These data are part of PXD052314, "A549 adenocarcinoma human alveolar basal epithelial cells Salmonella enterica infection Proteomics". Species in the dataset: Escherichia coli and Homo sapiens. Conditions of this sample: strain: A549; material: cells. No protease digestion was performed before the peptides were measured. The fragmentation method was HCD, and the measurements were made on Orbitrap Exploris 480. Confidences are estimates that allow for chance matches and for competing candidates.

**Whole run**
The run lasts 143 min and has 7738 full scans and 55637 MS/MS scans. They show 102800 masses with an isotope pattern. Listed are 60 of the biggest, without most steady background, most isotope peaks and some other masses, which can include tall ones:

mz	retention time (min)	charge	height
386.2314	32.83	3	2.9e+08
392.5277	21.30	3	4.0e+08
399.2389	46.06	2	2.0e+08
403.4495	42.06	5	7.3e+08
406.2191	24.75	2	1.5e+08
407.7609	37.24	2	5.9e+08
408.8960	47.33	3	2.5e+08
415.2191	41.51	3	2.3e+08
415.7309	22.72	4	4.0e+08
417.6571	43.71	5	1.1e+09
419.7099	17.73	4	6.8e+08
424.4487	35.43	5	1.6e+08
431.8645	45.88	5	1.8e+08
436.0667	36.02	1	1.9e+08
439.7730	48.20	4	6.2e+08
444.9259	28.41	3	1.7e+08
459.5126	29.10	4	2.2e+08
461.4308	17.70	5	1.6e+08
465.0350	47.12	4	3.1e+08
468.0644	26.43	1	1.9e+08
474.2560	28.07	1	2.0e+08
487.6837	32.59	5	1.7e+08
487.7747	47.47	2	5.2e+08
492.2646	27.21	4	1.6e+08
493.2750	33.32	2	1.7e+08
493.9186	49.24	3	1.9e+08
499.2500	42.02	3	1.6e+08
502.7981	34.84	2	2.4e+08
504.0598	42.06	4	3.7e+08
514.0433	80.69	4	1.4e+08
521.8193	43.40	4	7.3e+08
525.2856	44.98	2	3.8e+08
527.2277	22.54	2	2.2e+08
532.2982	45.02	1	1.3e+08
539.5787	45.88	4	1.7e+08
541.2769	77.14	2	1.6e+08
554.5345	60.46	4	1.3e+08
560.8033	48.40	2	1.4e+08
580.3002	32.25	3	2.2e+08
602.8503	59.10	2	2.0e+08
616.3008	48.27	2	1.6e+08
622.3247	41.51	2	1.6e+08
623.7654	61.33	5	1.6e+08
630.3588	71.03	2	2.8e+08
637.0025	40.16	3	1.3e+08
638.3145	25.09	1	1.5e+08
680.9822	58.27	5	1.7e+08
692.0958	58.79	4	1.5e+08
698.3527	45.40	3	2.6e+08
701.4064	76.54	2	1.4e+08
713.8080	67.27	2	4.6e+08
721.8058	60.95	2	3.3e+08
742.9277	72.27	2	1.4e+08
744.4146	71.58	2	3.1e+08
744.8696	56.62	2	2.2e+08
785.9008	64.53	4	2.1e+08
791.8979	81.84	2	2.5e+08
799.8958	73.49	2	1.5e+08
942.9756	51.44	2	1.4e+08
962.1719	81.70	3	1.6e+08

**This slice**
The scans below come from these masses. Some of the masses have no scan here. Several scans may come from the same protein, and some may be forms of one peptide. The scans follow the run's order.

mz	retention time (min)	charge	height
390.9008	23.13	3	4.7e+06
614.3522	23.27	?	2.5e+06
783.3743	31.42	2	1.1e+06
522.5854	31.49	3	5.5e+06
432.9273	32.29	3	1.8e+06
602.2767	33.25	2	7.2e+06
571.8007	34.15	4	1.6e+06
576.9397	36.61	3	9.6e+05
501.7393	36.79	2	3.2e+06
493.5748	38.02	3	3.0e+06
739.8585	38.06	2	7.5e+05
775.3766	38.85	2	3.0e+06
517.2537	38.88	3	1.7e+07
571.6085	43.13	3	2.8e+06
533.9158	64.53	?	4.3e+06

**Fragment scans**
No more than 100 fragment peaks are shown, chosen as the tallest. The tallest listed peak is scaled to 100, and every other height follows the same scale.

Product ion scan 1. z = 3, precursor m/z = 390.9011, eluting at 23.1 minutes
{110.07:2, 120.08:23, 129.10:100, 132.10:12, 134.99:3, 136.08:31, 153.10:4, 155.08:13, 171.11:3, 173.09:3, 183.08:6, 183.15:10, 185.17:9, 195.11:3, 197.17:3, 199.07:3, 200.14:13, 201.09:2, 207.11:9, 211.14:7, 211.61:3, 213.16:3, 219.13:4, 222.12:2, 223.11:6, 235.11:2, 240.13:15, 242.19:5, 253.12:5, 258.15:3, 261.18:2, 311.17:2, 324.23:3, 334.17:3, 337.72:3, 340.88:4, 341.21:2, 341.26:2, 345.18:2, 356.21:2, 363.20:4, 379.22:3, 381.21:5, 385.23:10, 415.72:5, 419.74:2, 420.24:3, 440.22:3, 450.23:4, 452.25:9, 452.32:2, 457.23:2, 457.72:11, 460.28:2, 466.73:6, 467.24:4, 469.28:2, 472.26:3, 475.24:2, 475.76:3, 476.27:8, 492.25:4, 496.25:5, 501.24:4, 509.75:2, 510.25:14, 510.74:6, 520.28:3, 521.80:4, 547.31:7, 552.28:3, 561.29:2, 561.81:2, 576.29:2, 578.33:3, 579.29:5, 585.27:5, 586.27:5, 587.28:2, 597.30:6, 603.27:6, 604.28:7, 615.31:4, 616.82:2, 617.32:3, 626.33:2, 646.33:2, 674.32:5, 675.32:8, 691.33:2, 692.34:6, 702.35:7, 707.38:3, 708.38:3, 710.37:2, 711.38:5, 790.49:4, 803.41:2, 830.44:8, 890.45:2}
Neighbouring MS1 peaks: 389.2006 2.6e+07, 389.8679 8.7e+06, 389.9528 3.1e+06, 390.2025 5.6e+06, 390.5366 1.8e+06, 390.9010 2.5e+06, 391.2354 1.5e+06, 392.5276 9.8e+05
Call: KVIKSYAKFS
Probability: 99%
Protein: 26S proteasome regulatory subunit 7 (PSMC2, P35998)
Ions assigned: {"136.08": "imm. Y", "120.08": "imm. F", "385.23": "precursor-17(3+)", "452.25": "y4", "830.44": "y7", "211.14": "b2-17", "702.35": "y6", "597.30": "y5-18", "415.72": "y7(2+)", "253.12": "y2", "381.21": "y3", "521.80": "y9(2+)", "450.23": "internal KSYA", "363.20": "y3-18", "790.49": "b7", "615.31": "y5", "472.26": "y8(2+)", "324.23": "b3-17", "341.26": "b3", "235.11": "y2-18", "452.32": "b4-17"}

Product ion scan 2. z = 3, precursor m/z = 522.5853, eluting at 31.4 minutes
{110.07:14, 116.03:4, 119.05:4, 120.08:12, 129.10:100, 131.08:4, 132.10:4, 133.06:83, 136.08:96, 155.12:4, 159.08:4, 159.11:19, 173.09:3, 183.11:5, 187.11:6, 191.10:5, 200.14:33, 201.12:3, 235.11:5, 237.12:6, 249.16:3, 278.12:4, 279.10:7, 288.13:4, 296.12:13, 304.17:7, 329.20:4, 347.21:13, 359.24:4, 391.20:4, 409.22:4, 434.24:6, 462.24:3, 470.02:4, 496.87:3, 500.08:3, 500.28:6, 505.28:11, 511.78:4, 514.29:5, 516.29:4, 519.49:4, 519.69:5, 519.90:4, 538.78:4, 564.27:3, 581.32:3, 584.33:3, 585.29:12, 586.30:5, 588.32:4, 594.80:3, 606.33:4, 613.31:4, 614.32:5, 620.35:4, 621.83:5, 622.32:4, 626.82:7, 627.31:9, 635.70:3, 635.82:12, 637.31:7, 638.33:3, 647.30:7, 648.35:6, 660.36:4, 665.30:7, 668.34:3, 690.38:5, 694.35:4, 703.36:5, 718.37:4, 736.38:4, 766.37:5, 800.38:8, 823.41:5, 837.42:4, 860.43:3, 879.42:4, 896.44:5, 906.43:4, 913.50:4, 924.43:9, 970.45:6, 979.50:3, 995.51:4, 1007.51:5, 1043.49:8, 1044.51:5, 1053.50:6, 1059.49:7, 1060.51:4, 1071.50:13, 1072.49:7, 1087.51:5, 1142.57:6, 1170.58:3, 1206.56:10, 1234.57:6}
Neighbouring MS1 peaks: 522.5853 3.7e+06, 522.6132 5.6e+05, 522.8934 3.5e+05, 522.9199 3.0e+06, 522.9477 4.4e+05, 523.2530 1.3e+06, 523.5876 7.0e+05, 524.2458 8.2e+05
Call: AKFSATPRYM(ox)TYN
Probability: 99%
Protein: 26S proteasome regulatory subunit 7 (PSMC2, P35998)
Ions assigned: {"136.08": "imm. Y", "133.06": "y1", "200.14": "b2", "347.21": "b3", "296.12": "y2", "585.29": "b10(2+)", "635.82": "b11(2+)", "120.08": "imm. F", "505.28": "b5", "627.31": "b11-17(2+)", "279.10": "y2-17", "626.82": "b11-18(2+)", "434.24": "b4", "235.11": "internal FS", "183.11": "b2-17", "329.20": "b3-18", "116.03": "y1-17", "511.78": "b9(2+)", "606.33": "b6", "131.08": "internal SA-28", "588.32": "b6-18", "159.08": "internal SA", "173.09": "internal AT"}

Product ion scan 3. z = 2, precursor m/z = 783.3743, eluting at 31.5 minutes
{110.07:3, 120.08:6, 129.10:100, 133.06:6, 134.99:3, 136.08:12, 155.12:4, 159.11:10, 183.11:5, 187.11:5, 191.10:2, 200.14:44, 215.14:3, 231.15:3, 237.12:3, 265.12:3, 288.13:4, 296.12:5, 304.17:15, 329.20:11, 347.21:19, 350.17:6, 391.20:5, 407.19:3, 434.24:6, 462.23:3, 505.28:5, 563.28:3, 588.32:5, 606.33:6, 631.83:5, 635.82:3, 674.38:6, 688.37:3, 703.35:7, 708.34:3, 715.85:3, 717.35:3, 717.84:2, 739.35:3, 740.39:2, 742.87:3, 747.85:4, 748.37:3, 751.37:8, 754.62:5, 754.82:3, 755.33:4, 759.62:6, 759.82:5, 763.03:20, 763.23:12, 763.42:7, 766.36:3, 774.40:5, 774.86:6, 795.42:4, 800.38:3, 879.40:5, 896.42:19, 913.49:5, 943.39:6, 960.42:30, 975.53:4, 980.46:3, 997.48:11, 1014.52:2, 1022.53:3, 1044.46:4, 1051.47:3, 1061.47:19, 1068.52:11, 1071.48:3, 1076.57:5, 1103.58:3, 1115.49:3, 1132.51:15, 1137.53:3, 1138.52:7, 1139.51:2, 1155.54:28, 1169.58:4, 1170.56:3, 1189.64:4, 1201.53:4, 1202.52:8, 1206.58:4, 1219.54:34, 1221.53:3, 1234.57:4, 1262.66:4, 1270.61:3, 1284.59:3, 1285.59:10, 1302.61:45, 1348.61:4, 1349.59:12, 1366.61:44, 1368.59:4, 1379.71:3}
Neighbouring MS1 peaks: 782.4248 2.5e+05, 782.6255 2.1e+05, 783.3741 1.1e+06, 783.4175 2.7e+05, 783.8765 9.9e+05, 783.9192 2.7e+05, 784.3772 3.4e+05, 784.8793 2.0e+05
The same neutral mass as scan 2, at another charge and at about the same time. The peaks in common include scan 2's b2, b3, b4, b5, b6, b11(2+), y1 and y2.
Call: AKFSATPRYM(ox)TYN
Probability: 99%
Protein: 26S proteasome regulatory subunit 7 (PSMC2, P35998)
Ions assigned: {"1302.61": "y11-64", "200.14": "b2", "1366.61": "y11", "1219.54": "y10", "960.42": "y7", "1155.54": "y10-64", "347.21": "b3", "896.42": "y7-64", "1061.47": "y8", "1132.51": "y9", "136.08": "imm. Y", "1349.59": "y11-17", "329.20": "b3-18", "997.48": "y8-64", "1068.52": "y9-64", "1202.52": "y10-17", "751.37": "precursor-64(2+)", "434.24": "b4", "120.08": "imm. F", "133.06": "y1", "943.39": "y7-17", "774.86": "precursor-17(2+)", "606.33": "b6", "183.11": "b2-17", "296.12": "y2", "588.32": "b6-18", "505.28": "b5", "1169.58": "b10", "1044.46": "y8-17", "747.85": "y12(2+)", "1348.61": "y11-18", "1201.53": "y10-18", "635.82": "b11(2+)", "265.12": "internal TY", "1115.49": "y9-17", "739.35": "y12-17(2+)", "237.12": "internal TY-28", "1022.53": "b9", "717.35": "b12(2+)", "1270.61": "b11", "708.34": "b12-18(2+)", "407.19": "internal FSAT"}

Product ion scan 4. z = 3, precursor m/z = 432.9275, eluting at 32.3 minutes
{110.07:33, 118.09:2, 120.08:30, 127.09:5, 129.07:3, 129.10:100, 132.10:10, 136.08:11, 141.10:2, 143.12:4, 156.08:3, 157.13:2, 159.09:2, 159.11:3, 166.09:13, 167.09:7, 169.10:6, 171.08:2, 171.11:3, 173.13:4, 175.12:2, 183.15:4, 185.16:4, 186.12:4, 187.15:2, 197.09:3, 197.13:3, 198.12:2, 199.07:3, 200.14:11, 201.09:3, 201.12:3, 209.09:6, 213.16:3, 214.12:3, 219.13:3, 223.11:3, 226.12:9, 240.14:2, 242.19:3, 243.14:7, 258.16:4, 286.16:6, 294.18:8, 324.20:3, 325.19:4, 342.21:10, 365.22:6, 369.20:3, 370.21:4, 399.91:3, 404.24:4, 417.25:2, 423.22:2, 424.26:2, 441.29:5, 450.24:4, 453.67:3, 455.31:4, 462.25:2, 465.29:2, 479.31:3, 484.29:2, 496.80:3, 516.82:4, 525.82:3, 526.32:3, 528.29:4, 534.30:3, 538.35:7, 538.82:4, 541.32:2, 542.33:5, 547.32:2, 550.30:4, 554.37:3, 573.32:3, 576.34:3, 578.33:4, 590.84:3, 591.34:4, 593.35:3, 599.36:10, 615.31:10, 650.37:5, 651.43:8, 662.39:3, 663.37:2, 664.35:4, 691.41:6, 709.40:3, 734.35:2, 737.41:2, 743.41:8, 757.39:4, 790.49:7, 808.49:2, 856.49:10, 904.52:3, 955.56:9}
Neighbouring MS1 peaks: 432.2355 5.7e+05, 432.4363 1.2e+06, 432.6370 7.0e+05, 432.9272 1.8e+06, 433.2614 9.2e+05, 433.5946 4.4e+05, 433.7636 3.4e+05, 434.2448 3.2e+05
Call: VNKVIKSYAKF
Probability: 99%
Protein: 26S proteasome regulatory subunit 7 (PSMC2, P35998)
Ions assigned: {"120.08": "imm. F", "166.09": "y1", "136.08": "imm. Y", "615.31": "y5", "856.49": "y7", "342.21": "b3", "955.56": "y8", "294.18": "y2", "743.41": "y6", "365.22": "y3", "542.33": "y9(2+)", "441.29": "b4", "528.29": "y4", "186.12": "a2", "325.19": "b3-17", "214.12": "b2", "197.09": "b2-17", "399.91": "y10(3+)", "324.20": "b3-18", "590.84": "y10-17(2+)", "554.37": "b5", "424.26": "b4-17"}

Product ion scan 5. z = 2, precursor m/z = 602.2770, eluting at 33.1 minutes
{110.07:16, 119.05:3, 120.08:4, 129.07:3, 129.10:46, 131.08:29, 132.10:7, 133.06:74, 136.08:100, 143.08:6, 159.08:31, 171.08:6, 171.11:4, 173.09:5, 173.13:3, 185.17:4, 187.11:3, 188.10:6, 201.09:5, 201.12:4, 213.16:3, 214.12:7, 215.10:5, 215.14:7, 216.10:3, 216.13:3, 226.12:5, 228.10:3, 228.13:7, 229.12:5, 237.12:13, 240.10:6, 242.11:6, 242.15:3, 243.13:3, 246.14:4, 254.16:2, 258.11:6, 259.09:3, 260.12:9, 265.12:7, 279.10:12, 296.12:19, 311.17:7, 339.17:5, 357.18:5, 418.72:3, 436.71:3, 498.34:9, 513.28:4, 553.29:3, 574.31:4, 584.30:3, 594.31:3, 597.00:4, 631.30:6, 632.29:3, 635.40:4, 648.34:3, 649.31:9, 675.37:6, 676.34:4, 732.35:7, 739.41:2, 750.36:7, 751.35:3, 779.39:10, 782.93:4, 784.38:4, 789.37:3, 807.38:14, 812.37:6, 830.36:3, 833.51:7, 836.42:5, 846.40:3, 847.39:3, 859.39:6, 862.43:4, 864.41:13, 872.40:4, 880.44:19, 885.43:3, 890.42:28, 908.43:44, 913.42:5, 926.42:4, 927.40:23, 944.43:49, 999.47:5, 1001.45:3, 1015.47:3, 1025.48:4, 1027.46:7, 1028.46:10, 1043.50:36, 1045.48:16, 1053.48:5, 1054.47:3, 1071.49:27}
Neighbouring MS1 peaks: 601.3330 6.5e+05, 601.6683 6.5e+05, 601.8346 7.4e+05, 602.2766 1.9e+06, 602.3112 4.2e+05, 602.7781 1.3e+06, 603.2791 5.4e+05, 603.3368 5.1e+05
Against scan 3, this peptide measures about 362.19 Da lighter. The peaks in common include that scan's y1 and y2. Shifted by that mass: that scan's b10 to 807.38 (b7 here), b11 to 908.43 (b8 here).
Call: SATPRYMTYN
Probability: 99%
Protein: 26S proteasome regulatory subunit 7 (PSMC2, P35998)
Ions assigned: {"136.08": "imm. Y", "133.06": "y1", "944.43": "y7", "908.43": "b8", "1043.50": "a9", "159.08": "b2", "131.08": "a2", "890.42": "b8-18", "1071.49": "b9", "927.40": "y7-17", "296.12": "y2", "880.44": "a8", "1045.48": "y8", "807.38": "b7", "237.12": "internal TY-28", "279.10": "y2-17", "1028.46": "y8-17", "779.39": "a7", "260.12": "b3", "649.31": "internal PRYMT", "265.12": "internal TY", "1027.46": "y8-18", "242.11": "b3-18", "812.37": "internal PRYMTY", "339.17": "b4-18", "1053.48": "b9-18", "173.09": "internal AT", "357.18": "b4", "676.34": "b6", "513.28": "b5", "926.42": "y7-18", "789.37": "b7-18", "847.39": "y6", "1054.47": "b9-17", "254.16": "internal PR"}

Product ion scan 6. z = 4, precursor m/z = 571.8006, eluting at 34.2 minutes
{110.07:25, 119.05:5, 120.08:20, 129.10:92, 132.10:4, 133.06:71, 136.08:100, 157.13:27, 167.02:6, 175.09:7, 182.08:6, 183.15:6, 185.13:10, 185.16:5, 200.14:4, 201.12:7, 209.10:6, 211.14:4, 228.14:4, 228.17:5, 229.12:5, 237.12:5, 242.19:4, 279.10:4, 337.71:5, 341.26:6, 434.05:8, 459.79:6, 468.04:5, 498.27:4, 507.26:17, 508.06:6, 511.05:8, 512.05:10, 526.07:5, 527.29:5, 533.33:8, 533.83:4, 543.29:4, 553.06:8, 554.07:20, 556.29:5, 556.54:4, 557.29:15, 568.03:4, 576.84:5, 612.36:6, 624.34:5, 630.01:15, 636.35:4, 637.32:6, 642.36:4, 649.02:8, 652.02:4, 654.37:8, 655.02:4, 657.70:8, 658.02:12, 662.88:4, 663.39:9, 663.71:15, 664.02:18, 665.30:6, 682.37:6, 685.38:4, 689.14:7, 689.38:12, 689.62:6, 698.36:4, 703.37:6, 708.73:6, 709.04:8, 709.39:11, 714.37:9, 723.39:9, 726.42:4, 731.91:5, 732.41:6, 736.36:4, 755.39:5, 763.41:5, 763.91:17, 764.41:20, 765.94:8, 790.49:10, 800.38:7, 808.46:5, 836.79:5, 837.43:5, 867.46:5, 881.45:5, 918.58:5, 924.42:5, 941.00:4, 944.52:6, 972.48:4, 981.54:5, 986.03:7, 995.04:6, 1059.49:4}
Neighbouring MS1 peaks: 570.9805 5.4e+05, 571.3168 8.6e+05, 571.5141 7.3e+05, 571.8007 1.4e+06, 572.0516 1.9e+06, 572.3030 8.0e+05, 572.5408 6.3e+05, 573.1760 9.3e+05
Against scan 2, this peptide measures about 718.44 Da heavier. Shared peaks include that scan's y1. Moved by the same mass, divided by the ion's charge: that scan's b2 to 918.58 (b8 here), b10(2+) to 944.52 (b16(2+) here), b11(2+) to 995.04 (b17(2+) here).
Call: KVIKSYAKFSATPRYM(ox)TYN
Probability: 99%
Protein: 26S proteasome regulatory subunit 7 (PSMC2, P35998)
Ions assigned: {"136.08": "imm. Y", "133.06": "y1", "120.08": "imm. F", "630.01": "b16(3+)", "790.49": "b7", "654.37": "b12-17(2+)", "533.33": "b9(2+)", "986.03": "b17-18(2+)", "612.36": "b11(2+)", "459.79": "b8(2+)", "944.52": "b16(2+)", "995.04": "b17(2+)", "341.26": "b3", "576.84": "b10(2+)", "228.17": "b2", "918.58": "b8", "662.88": "b12(2+)", "279.10": "y2-17", "972.48": "y16(2+)", "211.14": "b2-17"}

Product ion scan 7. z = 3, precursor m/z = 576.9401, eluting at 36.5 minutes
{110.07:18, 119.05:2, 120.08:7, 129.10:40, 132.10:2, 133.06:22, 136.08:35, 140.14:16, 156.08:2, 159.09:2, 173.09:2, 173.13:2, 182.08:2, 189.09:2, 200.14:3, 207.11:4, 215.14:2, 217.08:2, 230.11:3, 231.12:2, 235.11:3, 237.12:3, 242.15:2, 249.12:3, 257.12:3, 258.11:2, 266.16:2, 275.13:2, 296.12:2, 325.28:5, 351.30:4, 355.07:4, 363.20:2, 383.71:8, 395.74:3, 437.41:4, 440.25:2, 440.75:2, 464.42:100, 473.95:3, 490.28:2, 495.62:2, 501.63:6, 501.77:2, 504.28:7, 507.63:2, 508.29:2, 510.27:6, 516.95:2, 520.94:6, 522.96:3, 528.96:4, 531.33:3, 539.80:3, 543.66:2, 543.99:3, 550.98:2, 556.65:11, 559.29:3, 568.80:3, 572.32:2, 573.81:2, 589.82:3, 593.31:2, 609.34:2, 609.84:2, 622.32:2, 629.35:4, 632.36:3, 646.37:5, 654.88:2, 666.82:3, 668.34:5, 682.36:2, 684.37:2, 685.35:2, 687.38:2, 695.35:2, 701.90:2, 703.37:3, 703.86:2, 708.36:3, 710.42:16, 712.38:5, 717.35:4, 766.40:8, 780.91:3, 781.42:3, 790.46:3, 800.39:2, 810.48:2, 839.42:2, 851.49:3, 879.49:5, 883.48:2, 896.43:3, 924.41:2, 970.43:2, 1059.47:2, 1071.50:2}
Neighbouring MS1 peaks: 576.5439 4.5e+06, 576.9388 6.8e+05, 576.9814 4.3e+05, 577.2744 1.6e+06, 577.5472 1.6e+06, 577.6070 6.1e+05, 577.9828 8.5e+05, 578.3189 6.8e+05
Relative to scan 2, the neutral mass is about 163.06 Da heavier. The peaks in common include that scan's y1 and y2. Shifted by that mass, divided by the ion's charge: that scan's b2 to 363.20 (b3 here), b3 to 510.27 (b4 here), b5 to 668.34 (b6 here), b9(2+) to 593.31 (b10(2+) here), b10(2+) to 666.82 (b11(2+) here).
Call: YAKFSATPRYM(ox)TYN
Probability: 99%
Protein: 26S proteasome regulatory subunit 7 (PSMC2, P35998)
Ions assigned: {"136.08": "imm. Y", "133.06": "y1", "120.08": "imm. F", "510.27": "b4", "668.34": "b6", "207.11": "a2", "717.35": "b12(2+)", "666.82": "b11(2+)", "896.43": "y7-64", "235.11": "b2", "593.31": "b10(2+)", "296.12": "y2", "363.20": "b3"}

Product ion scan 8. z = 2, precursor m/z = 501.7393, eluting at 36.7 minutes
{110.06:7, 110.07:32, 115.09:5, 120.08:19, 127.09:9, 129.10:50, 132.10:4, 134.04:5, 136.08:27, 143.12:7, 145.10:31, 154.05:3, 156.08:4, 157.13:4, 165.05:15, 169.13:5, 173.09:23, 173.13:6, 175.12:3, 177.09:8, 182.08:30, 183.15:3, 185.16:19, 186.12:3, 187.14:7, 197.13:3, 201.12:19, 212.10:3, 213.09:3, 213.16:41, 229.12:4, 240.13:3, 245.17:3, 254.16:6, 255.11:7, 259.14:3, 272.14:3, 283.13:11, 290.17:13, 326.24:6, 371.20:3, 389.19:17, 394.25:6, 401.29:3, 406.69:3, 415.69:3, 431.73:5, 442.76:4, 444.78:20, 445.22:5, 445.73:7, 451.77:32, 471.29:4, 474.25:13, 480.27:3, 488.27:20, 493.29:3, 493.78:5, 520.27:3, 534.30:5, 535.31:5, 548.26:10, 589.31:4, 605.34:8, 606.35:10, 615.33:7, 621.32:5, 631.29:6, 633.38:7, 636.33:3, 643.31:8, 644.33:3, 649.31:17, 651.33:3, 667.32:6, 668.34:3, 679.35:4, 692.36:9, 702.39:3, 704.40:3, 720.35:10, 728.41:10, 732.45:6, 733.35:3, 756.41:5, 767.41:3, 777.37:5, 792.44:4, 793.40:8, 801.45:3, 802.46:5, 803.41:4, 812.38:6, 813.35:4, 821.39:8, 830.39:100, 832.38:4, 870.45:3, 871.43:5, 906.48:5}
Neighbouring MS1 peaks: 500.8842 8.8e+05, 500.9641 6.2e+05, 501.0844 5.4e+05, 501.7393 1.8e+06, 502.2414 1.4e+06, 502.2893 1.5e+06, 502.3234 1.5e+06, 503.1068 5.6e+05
Call: ATPRYMTY
Probability: 98%
Protein: 26S proteasome regulatory subunit 7 (PSMC2, P35998)
Ions assigned: {"830.39": "y6", "145.10": "a2", "182.08": "y1", "136.08": "imm. Y", "173.09": "b2", "649.31": "internal PRYMT", "283.13": "y2", "720.35": "b6", "548.26": "internal PRYM", "692.36": "a6", "821.39": "b7", "793.40": "a7", "812.38": "y6-18", "813.35": "y6-17", "589.31": "b5", "415.69": "y6(2+)", "406.69": "y6-18(2+)"}

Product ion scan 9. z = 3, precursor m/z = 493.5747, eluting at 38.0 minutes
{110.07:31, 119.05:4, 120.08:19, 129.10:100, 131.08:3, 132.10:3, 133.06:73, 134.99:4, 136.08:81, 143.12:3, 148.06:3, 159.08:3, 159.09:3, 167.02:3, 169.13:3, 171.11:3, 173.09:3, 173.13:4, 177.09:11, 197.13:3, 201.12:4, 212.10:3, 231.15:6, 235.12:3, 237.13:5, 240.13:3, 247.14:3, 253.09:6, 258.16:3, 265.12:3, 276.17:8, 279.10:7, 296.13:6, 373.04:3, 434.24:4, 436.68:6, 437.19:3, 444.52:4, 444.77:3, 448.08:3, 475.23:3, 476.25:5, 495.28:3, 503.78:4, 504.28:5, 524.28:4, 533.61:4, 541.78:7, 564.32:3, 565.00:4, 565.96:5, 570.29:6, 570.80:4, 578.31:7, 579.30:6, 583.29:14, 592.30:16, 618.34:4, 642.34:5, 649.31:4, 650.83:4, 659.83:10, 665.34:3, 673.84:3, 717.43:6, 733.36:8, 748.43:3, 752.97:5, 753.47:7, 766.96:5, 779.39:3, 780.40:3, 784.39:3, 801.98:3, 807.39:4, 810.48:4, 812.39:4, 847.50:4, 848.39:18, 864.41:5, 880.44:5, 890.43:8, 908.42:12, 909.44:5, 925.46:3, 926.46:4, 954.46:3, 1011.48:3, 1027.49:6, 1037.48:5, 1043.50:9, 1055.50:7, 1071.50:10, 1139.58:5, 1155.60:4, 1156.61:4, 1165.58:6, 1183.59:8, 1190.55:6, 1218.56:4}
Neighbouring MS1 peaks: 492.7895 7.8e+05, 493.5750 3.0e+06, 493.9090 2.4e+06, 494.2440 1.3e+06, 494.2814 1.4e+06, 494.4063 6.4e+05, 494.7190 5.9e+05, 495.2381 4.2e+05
Against scan 5, the neutral mass is about 275.16 Da heavier. Shared peaks include that scan's y1 and y2. Shifted by that mass: scan 5's b2 to 434.24 (b4 here), b8 to 1183.59 (b10 here).
Call: KFSATPRYMTYN
Probability: 99%
Protein: 26S proteasome regulatory subunit 7 (PSMC2, P35998)
Ions assigned: {"136.08": "imm. Y", "133.06": "y1", "120.08": "imm. F", "592.30": "b10(2+)", "583.29": "b10-18(2+)", "1183.59": "b10", "276.17": "b2", "279.10": "y2-17", "541.78": "b9(2+)", "1165.58": "b10-18", "296.13": "y2", "476.25": "b8(2+)", "649.31": "internal PRYMT", "1156.61": "a10 M+1", "434.24": "b4", "1155.60": "a10", "673.84": "b11(2+)", "258.16": "b2-18"}

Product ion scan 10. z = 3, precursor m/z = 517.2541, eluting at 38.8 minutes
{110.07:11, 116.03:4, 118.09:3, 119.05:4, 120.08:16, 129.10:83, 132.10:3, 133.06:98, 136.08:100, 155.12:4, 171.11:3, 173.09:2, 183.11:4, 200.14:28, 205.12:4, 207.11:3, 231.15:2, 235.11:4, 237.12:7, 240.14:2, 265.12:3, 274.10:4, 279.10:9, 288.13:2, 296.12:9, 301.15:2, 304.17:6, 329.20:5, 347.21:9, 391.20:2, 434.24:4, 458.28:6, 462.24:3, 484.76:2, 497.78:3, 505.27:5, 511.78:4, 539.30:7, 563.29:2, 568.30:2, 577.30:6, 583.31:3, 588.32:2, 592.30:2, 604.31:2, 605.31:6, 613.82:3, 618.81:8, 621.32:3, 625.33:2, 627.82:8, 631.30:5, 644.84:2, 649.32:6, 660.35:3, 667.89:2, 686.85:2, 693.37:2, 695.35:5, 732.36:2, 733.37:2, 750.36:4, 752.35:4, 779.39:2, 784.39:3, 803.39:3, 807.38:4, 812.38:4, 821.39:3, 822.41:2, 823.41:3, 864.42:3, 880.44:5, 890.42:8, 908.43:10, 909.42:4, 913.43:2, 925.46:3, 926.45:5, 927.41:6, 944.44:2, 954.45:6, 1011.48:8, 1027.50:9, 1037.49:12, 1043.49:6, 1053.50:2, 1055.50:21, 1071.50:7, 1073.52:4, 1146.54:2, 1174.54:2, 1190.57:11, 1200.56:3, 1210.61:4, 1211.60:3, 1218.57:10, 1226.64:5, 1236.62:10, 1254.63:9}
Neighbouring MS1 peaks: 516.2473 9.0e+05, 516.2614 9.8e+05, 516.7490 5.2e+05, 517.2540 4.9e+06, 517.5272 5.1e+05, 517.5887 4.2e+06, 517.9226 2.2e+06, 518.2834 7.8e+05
Against scan 3, the neutral mass is about 15.99 Da lighter. The peaks in common include scan 3's b2, b3, b4, b5, y1 and y2. Shifted by that mass, divided by the ion's charge: scan 3's b11 to 1254.63, b11(2+) to 627.82, y7 to 944.44.
Call: AKFSATPRYMTYN
Probability: 99%
Protein: 26S proteasome regulatory subunit 7 (PSMC2, P35998)
Ions assigned: {"136.08": "imm. Y", "133.06": "y1", "200.14": "b2", "120.08": "imm. F", "1236.62": "b11-18", "279.10": "y2-17", "1254.63": "b11", "347.21": "b3", "296.12": "y2", "627.82": "b11(2+)", "618.81": "b11-18(2+)", "237.12": "internal TY-28", "649.32": "internal PRYMT", "577.30": "b10(2+)", "927.41": "y7-17", "1226.64": "a11", "505.27": "b5", "329.20": "b3-18", "812.38": "internal PRYMTY", "434.24": "b4", "235.11": "internal FS", "183.11": "b2-17", "116.03": "y1-17", "511.78": "b9(2+)", "265.12": "internal TY", "207.11": "internal FS-28", "588.32": "b6-18", "568.30": "b10-18(2+)", "944.44": "y7", "173.09": "internal AT"}

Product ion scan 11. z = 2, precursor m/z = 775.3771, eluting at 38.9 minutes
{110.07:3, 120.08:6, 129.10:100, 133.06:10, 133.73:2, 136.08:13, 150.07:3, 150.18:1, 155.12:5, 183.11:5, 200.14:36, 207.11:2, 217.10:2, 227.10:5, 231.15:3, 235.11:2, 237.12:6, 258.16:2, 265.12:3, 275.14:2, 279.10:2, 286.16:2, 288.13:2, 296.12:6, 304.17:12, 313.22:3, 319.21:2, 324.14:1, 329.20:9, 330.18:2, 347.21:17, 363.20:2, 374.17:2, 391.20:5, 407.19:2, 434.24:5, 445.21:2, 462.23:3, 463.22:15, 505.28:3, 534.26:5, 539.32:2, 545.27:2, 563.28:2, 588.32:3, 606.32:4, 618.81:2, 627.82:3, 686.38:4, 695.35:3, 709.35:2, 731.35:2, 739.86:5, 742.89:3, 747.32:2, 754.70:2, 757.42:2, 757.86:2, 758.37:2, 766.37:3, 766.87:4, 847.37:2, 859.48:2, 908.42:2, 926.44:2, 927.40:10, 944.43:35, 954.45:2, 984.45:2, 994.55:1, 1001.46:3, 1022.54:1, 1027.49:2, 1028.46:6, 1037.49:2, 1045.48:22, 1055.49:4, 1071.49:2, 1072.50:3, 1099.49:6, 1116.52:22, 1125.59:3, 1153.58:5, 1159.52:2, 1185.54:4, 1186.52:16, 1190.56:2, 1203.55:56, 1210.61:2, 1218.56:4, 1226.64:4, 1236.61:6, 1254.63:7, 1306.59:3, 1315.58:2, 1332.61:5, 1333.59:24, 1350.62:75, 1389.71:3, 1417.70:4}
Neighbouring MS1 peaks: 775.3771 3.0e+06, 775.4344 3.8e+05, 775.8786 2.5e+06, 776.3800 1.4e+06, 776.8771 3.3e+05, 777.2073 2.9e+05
The same neutral mass as scan 10, in a different charge state and at about the same time. Recurring here: that scan's b3, b4, b5, b11, b11(2+), y1, y2 and y7.
Call: AKFSATPRYMTYN
Probability: 99%
Protein: 26S proteasome regulatory subunit 7 (PSMC2, P35998)
Ions assigned: {"1350.62": "y11", "1203.55": "y10", "200.14": "b2", "944.43": "y7", "1333.59": "y11-17", "1116.52": "y9", "1045.48": "y8", "347.21": "b3", "1186.52": "y10-17", "136.08": "imm. Y", "133.06": "y1", "927.40": "y7-17", "329.20": "b3-18", "1254.63": "b11", "296.12": "y2", "120.08": "imm. F", "1099.49": "y9-17", "1028.46": "y8-17", "237.12": "internal TY-28", "183.11": "b2-17", "1153.58": "b10", "1332.61": "y11-18", "739.86": "y12(2+)", "434.24": "b4", "766.87": "precursor-18(2+) M+1", "1185.54": "y10-18", "606.32": "b6", "1417.70": "b12", "1226.64": "a11", "1125.59": "a10", "265.12": "internal TY", "766.37": "precursor-18(2+)", "505.28": "b5", "1389.71": "a12", "588.32": "b6-18", "627.82": "b11(2+)", "279.10": "y2-17", "235.11": "internal FS", "618.81": "b11-18(2+)", "731.35": "y12-17(2+)", "859.48": "b8", "330.18": "b3-17", "709.35": "b12(2+)", "319.21": "a3", "207.11": "internal FS-28", "847.37": "y6", "217.10": "internal FS-18", "407.19": "internal FSAT", "363.20": "internal KFS", "994.55": "a9", "1022.54": "b9"}

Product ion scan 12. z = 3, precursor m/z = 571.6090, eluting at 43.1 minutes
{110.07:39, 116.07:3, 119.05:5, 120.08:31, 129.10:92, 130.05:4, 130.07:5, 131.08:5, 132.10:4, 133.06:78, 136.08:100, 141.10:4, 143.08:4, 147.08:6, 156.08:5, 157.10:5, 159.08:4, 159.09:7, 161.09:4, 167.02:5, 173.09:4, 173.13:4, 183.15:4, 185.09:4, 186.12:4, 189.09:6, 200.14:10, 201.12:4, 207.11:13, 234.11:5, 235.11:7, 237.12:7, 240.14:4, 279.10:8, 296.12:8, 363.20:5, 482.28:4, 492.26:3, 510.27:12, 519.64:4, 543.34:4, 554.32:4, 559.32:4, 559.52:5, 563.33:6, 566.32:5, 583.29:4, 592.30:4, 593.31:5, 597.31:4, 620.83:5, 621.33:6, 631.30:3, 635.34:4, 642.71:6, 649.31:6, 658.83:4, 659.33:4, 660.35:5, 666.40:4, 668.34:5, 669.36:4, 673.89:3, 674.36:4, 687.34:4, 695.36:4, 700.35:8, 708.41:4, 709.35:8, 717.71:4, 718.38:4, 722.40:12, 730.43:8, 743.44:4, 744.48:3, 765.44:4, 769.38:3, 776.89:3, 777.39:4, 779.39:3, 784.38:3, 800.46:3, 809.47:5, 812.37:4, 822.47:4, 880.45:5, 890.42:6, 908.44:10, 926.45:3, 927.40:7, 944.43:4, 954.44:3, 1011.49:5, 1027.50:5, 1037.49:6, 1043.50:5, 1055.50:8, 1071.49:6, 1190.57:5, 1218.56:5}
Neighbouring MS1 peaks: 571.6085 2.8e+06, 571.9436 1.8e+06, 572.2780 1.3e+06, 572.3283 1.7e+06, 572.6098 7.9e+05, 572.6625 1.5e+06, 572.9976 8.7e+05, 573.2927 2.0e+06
Against scan 7, this peptide measures about 15.99 Da lighter. Shared peaks include that scan's b2, b3, b4, b6, b10(2+), y1 and y2. Shifted by that mass, divided by the ion's charge: that scan's b11(2+) to 658.83, b12(2+) to 709.35.
Call: YAKFSATPRYMTYN
Probability: 99%
Protein: 26S proteasome regulatory subunit 7 (PSMC2, P35998)
Ions assigned: {"136.08": "imm. Y", "133.06": "y1", "120.08": "imm. F", "207.11": "a2", "510.27": "b4", "709.35": "b12(2+)", "700.35": "b12-18(2+)", "296.12": "y2", "279.10": "y2-17", "235.11": "b2", "927.40": "y7-17", "649.31": "internal PRYMT", "668.34": "b6", "363.20": "b3", "593.31": "b10(2+)", "944.43": "y7", "482.28": "a4", "659.33": "b11(2+) M+1", "658.83": "b11(2+)", "597.31": "b5", "812.37": "internal PRYMTY", "492.26": "b4-18", "769.38": "b7"}

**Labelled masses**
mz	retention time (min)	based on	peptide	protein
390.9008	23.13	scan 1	KVIKSYAKFS	PSMC2
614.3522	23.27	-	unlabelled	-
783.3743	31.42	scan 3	AKFSATPRYM(ox)TYN	PSMC2
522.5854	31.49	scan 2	AKFSATPRYM(ox)TYN	PSMC2
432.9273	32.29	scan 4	VNKVIKSYAKF	PSMC2
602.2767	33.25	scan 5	SATPRYMTYN	PSMC2
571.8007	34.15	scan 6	KVIKSYAKFSATPRYM(ox)TYN	PSMC2
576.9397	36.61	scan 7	YAKFSATPRYM(ox)TYN	PSMC2
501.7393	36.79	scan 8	ATPRYMTY	PSMC2
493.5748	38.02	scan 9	KFSATPRYMTYN	PSMC2
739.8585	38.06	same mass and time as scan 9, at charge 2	KFSATPRYMTYN	PSMC2
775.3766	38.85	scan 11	AKFSATPRYMTYN	PSMC2
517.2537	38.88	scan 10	AKFSATPRYMTYN	PSMC2
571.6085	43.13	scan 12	YAKFSATPRYMTYN	PSMC2
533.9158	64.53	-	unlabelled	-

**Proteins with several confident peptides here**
- Scans 1, 2, 3, 4, 5, 6, 7, 8, 9, 10, 11 and 12: 8 peptides of 26S proteasome regulatory subunit 7 (PSMC2, P35998). These scans cover residues 413-433 of its 433 residues.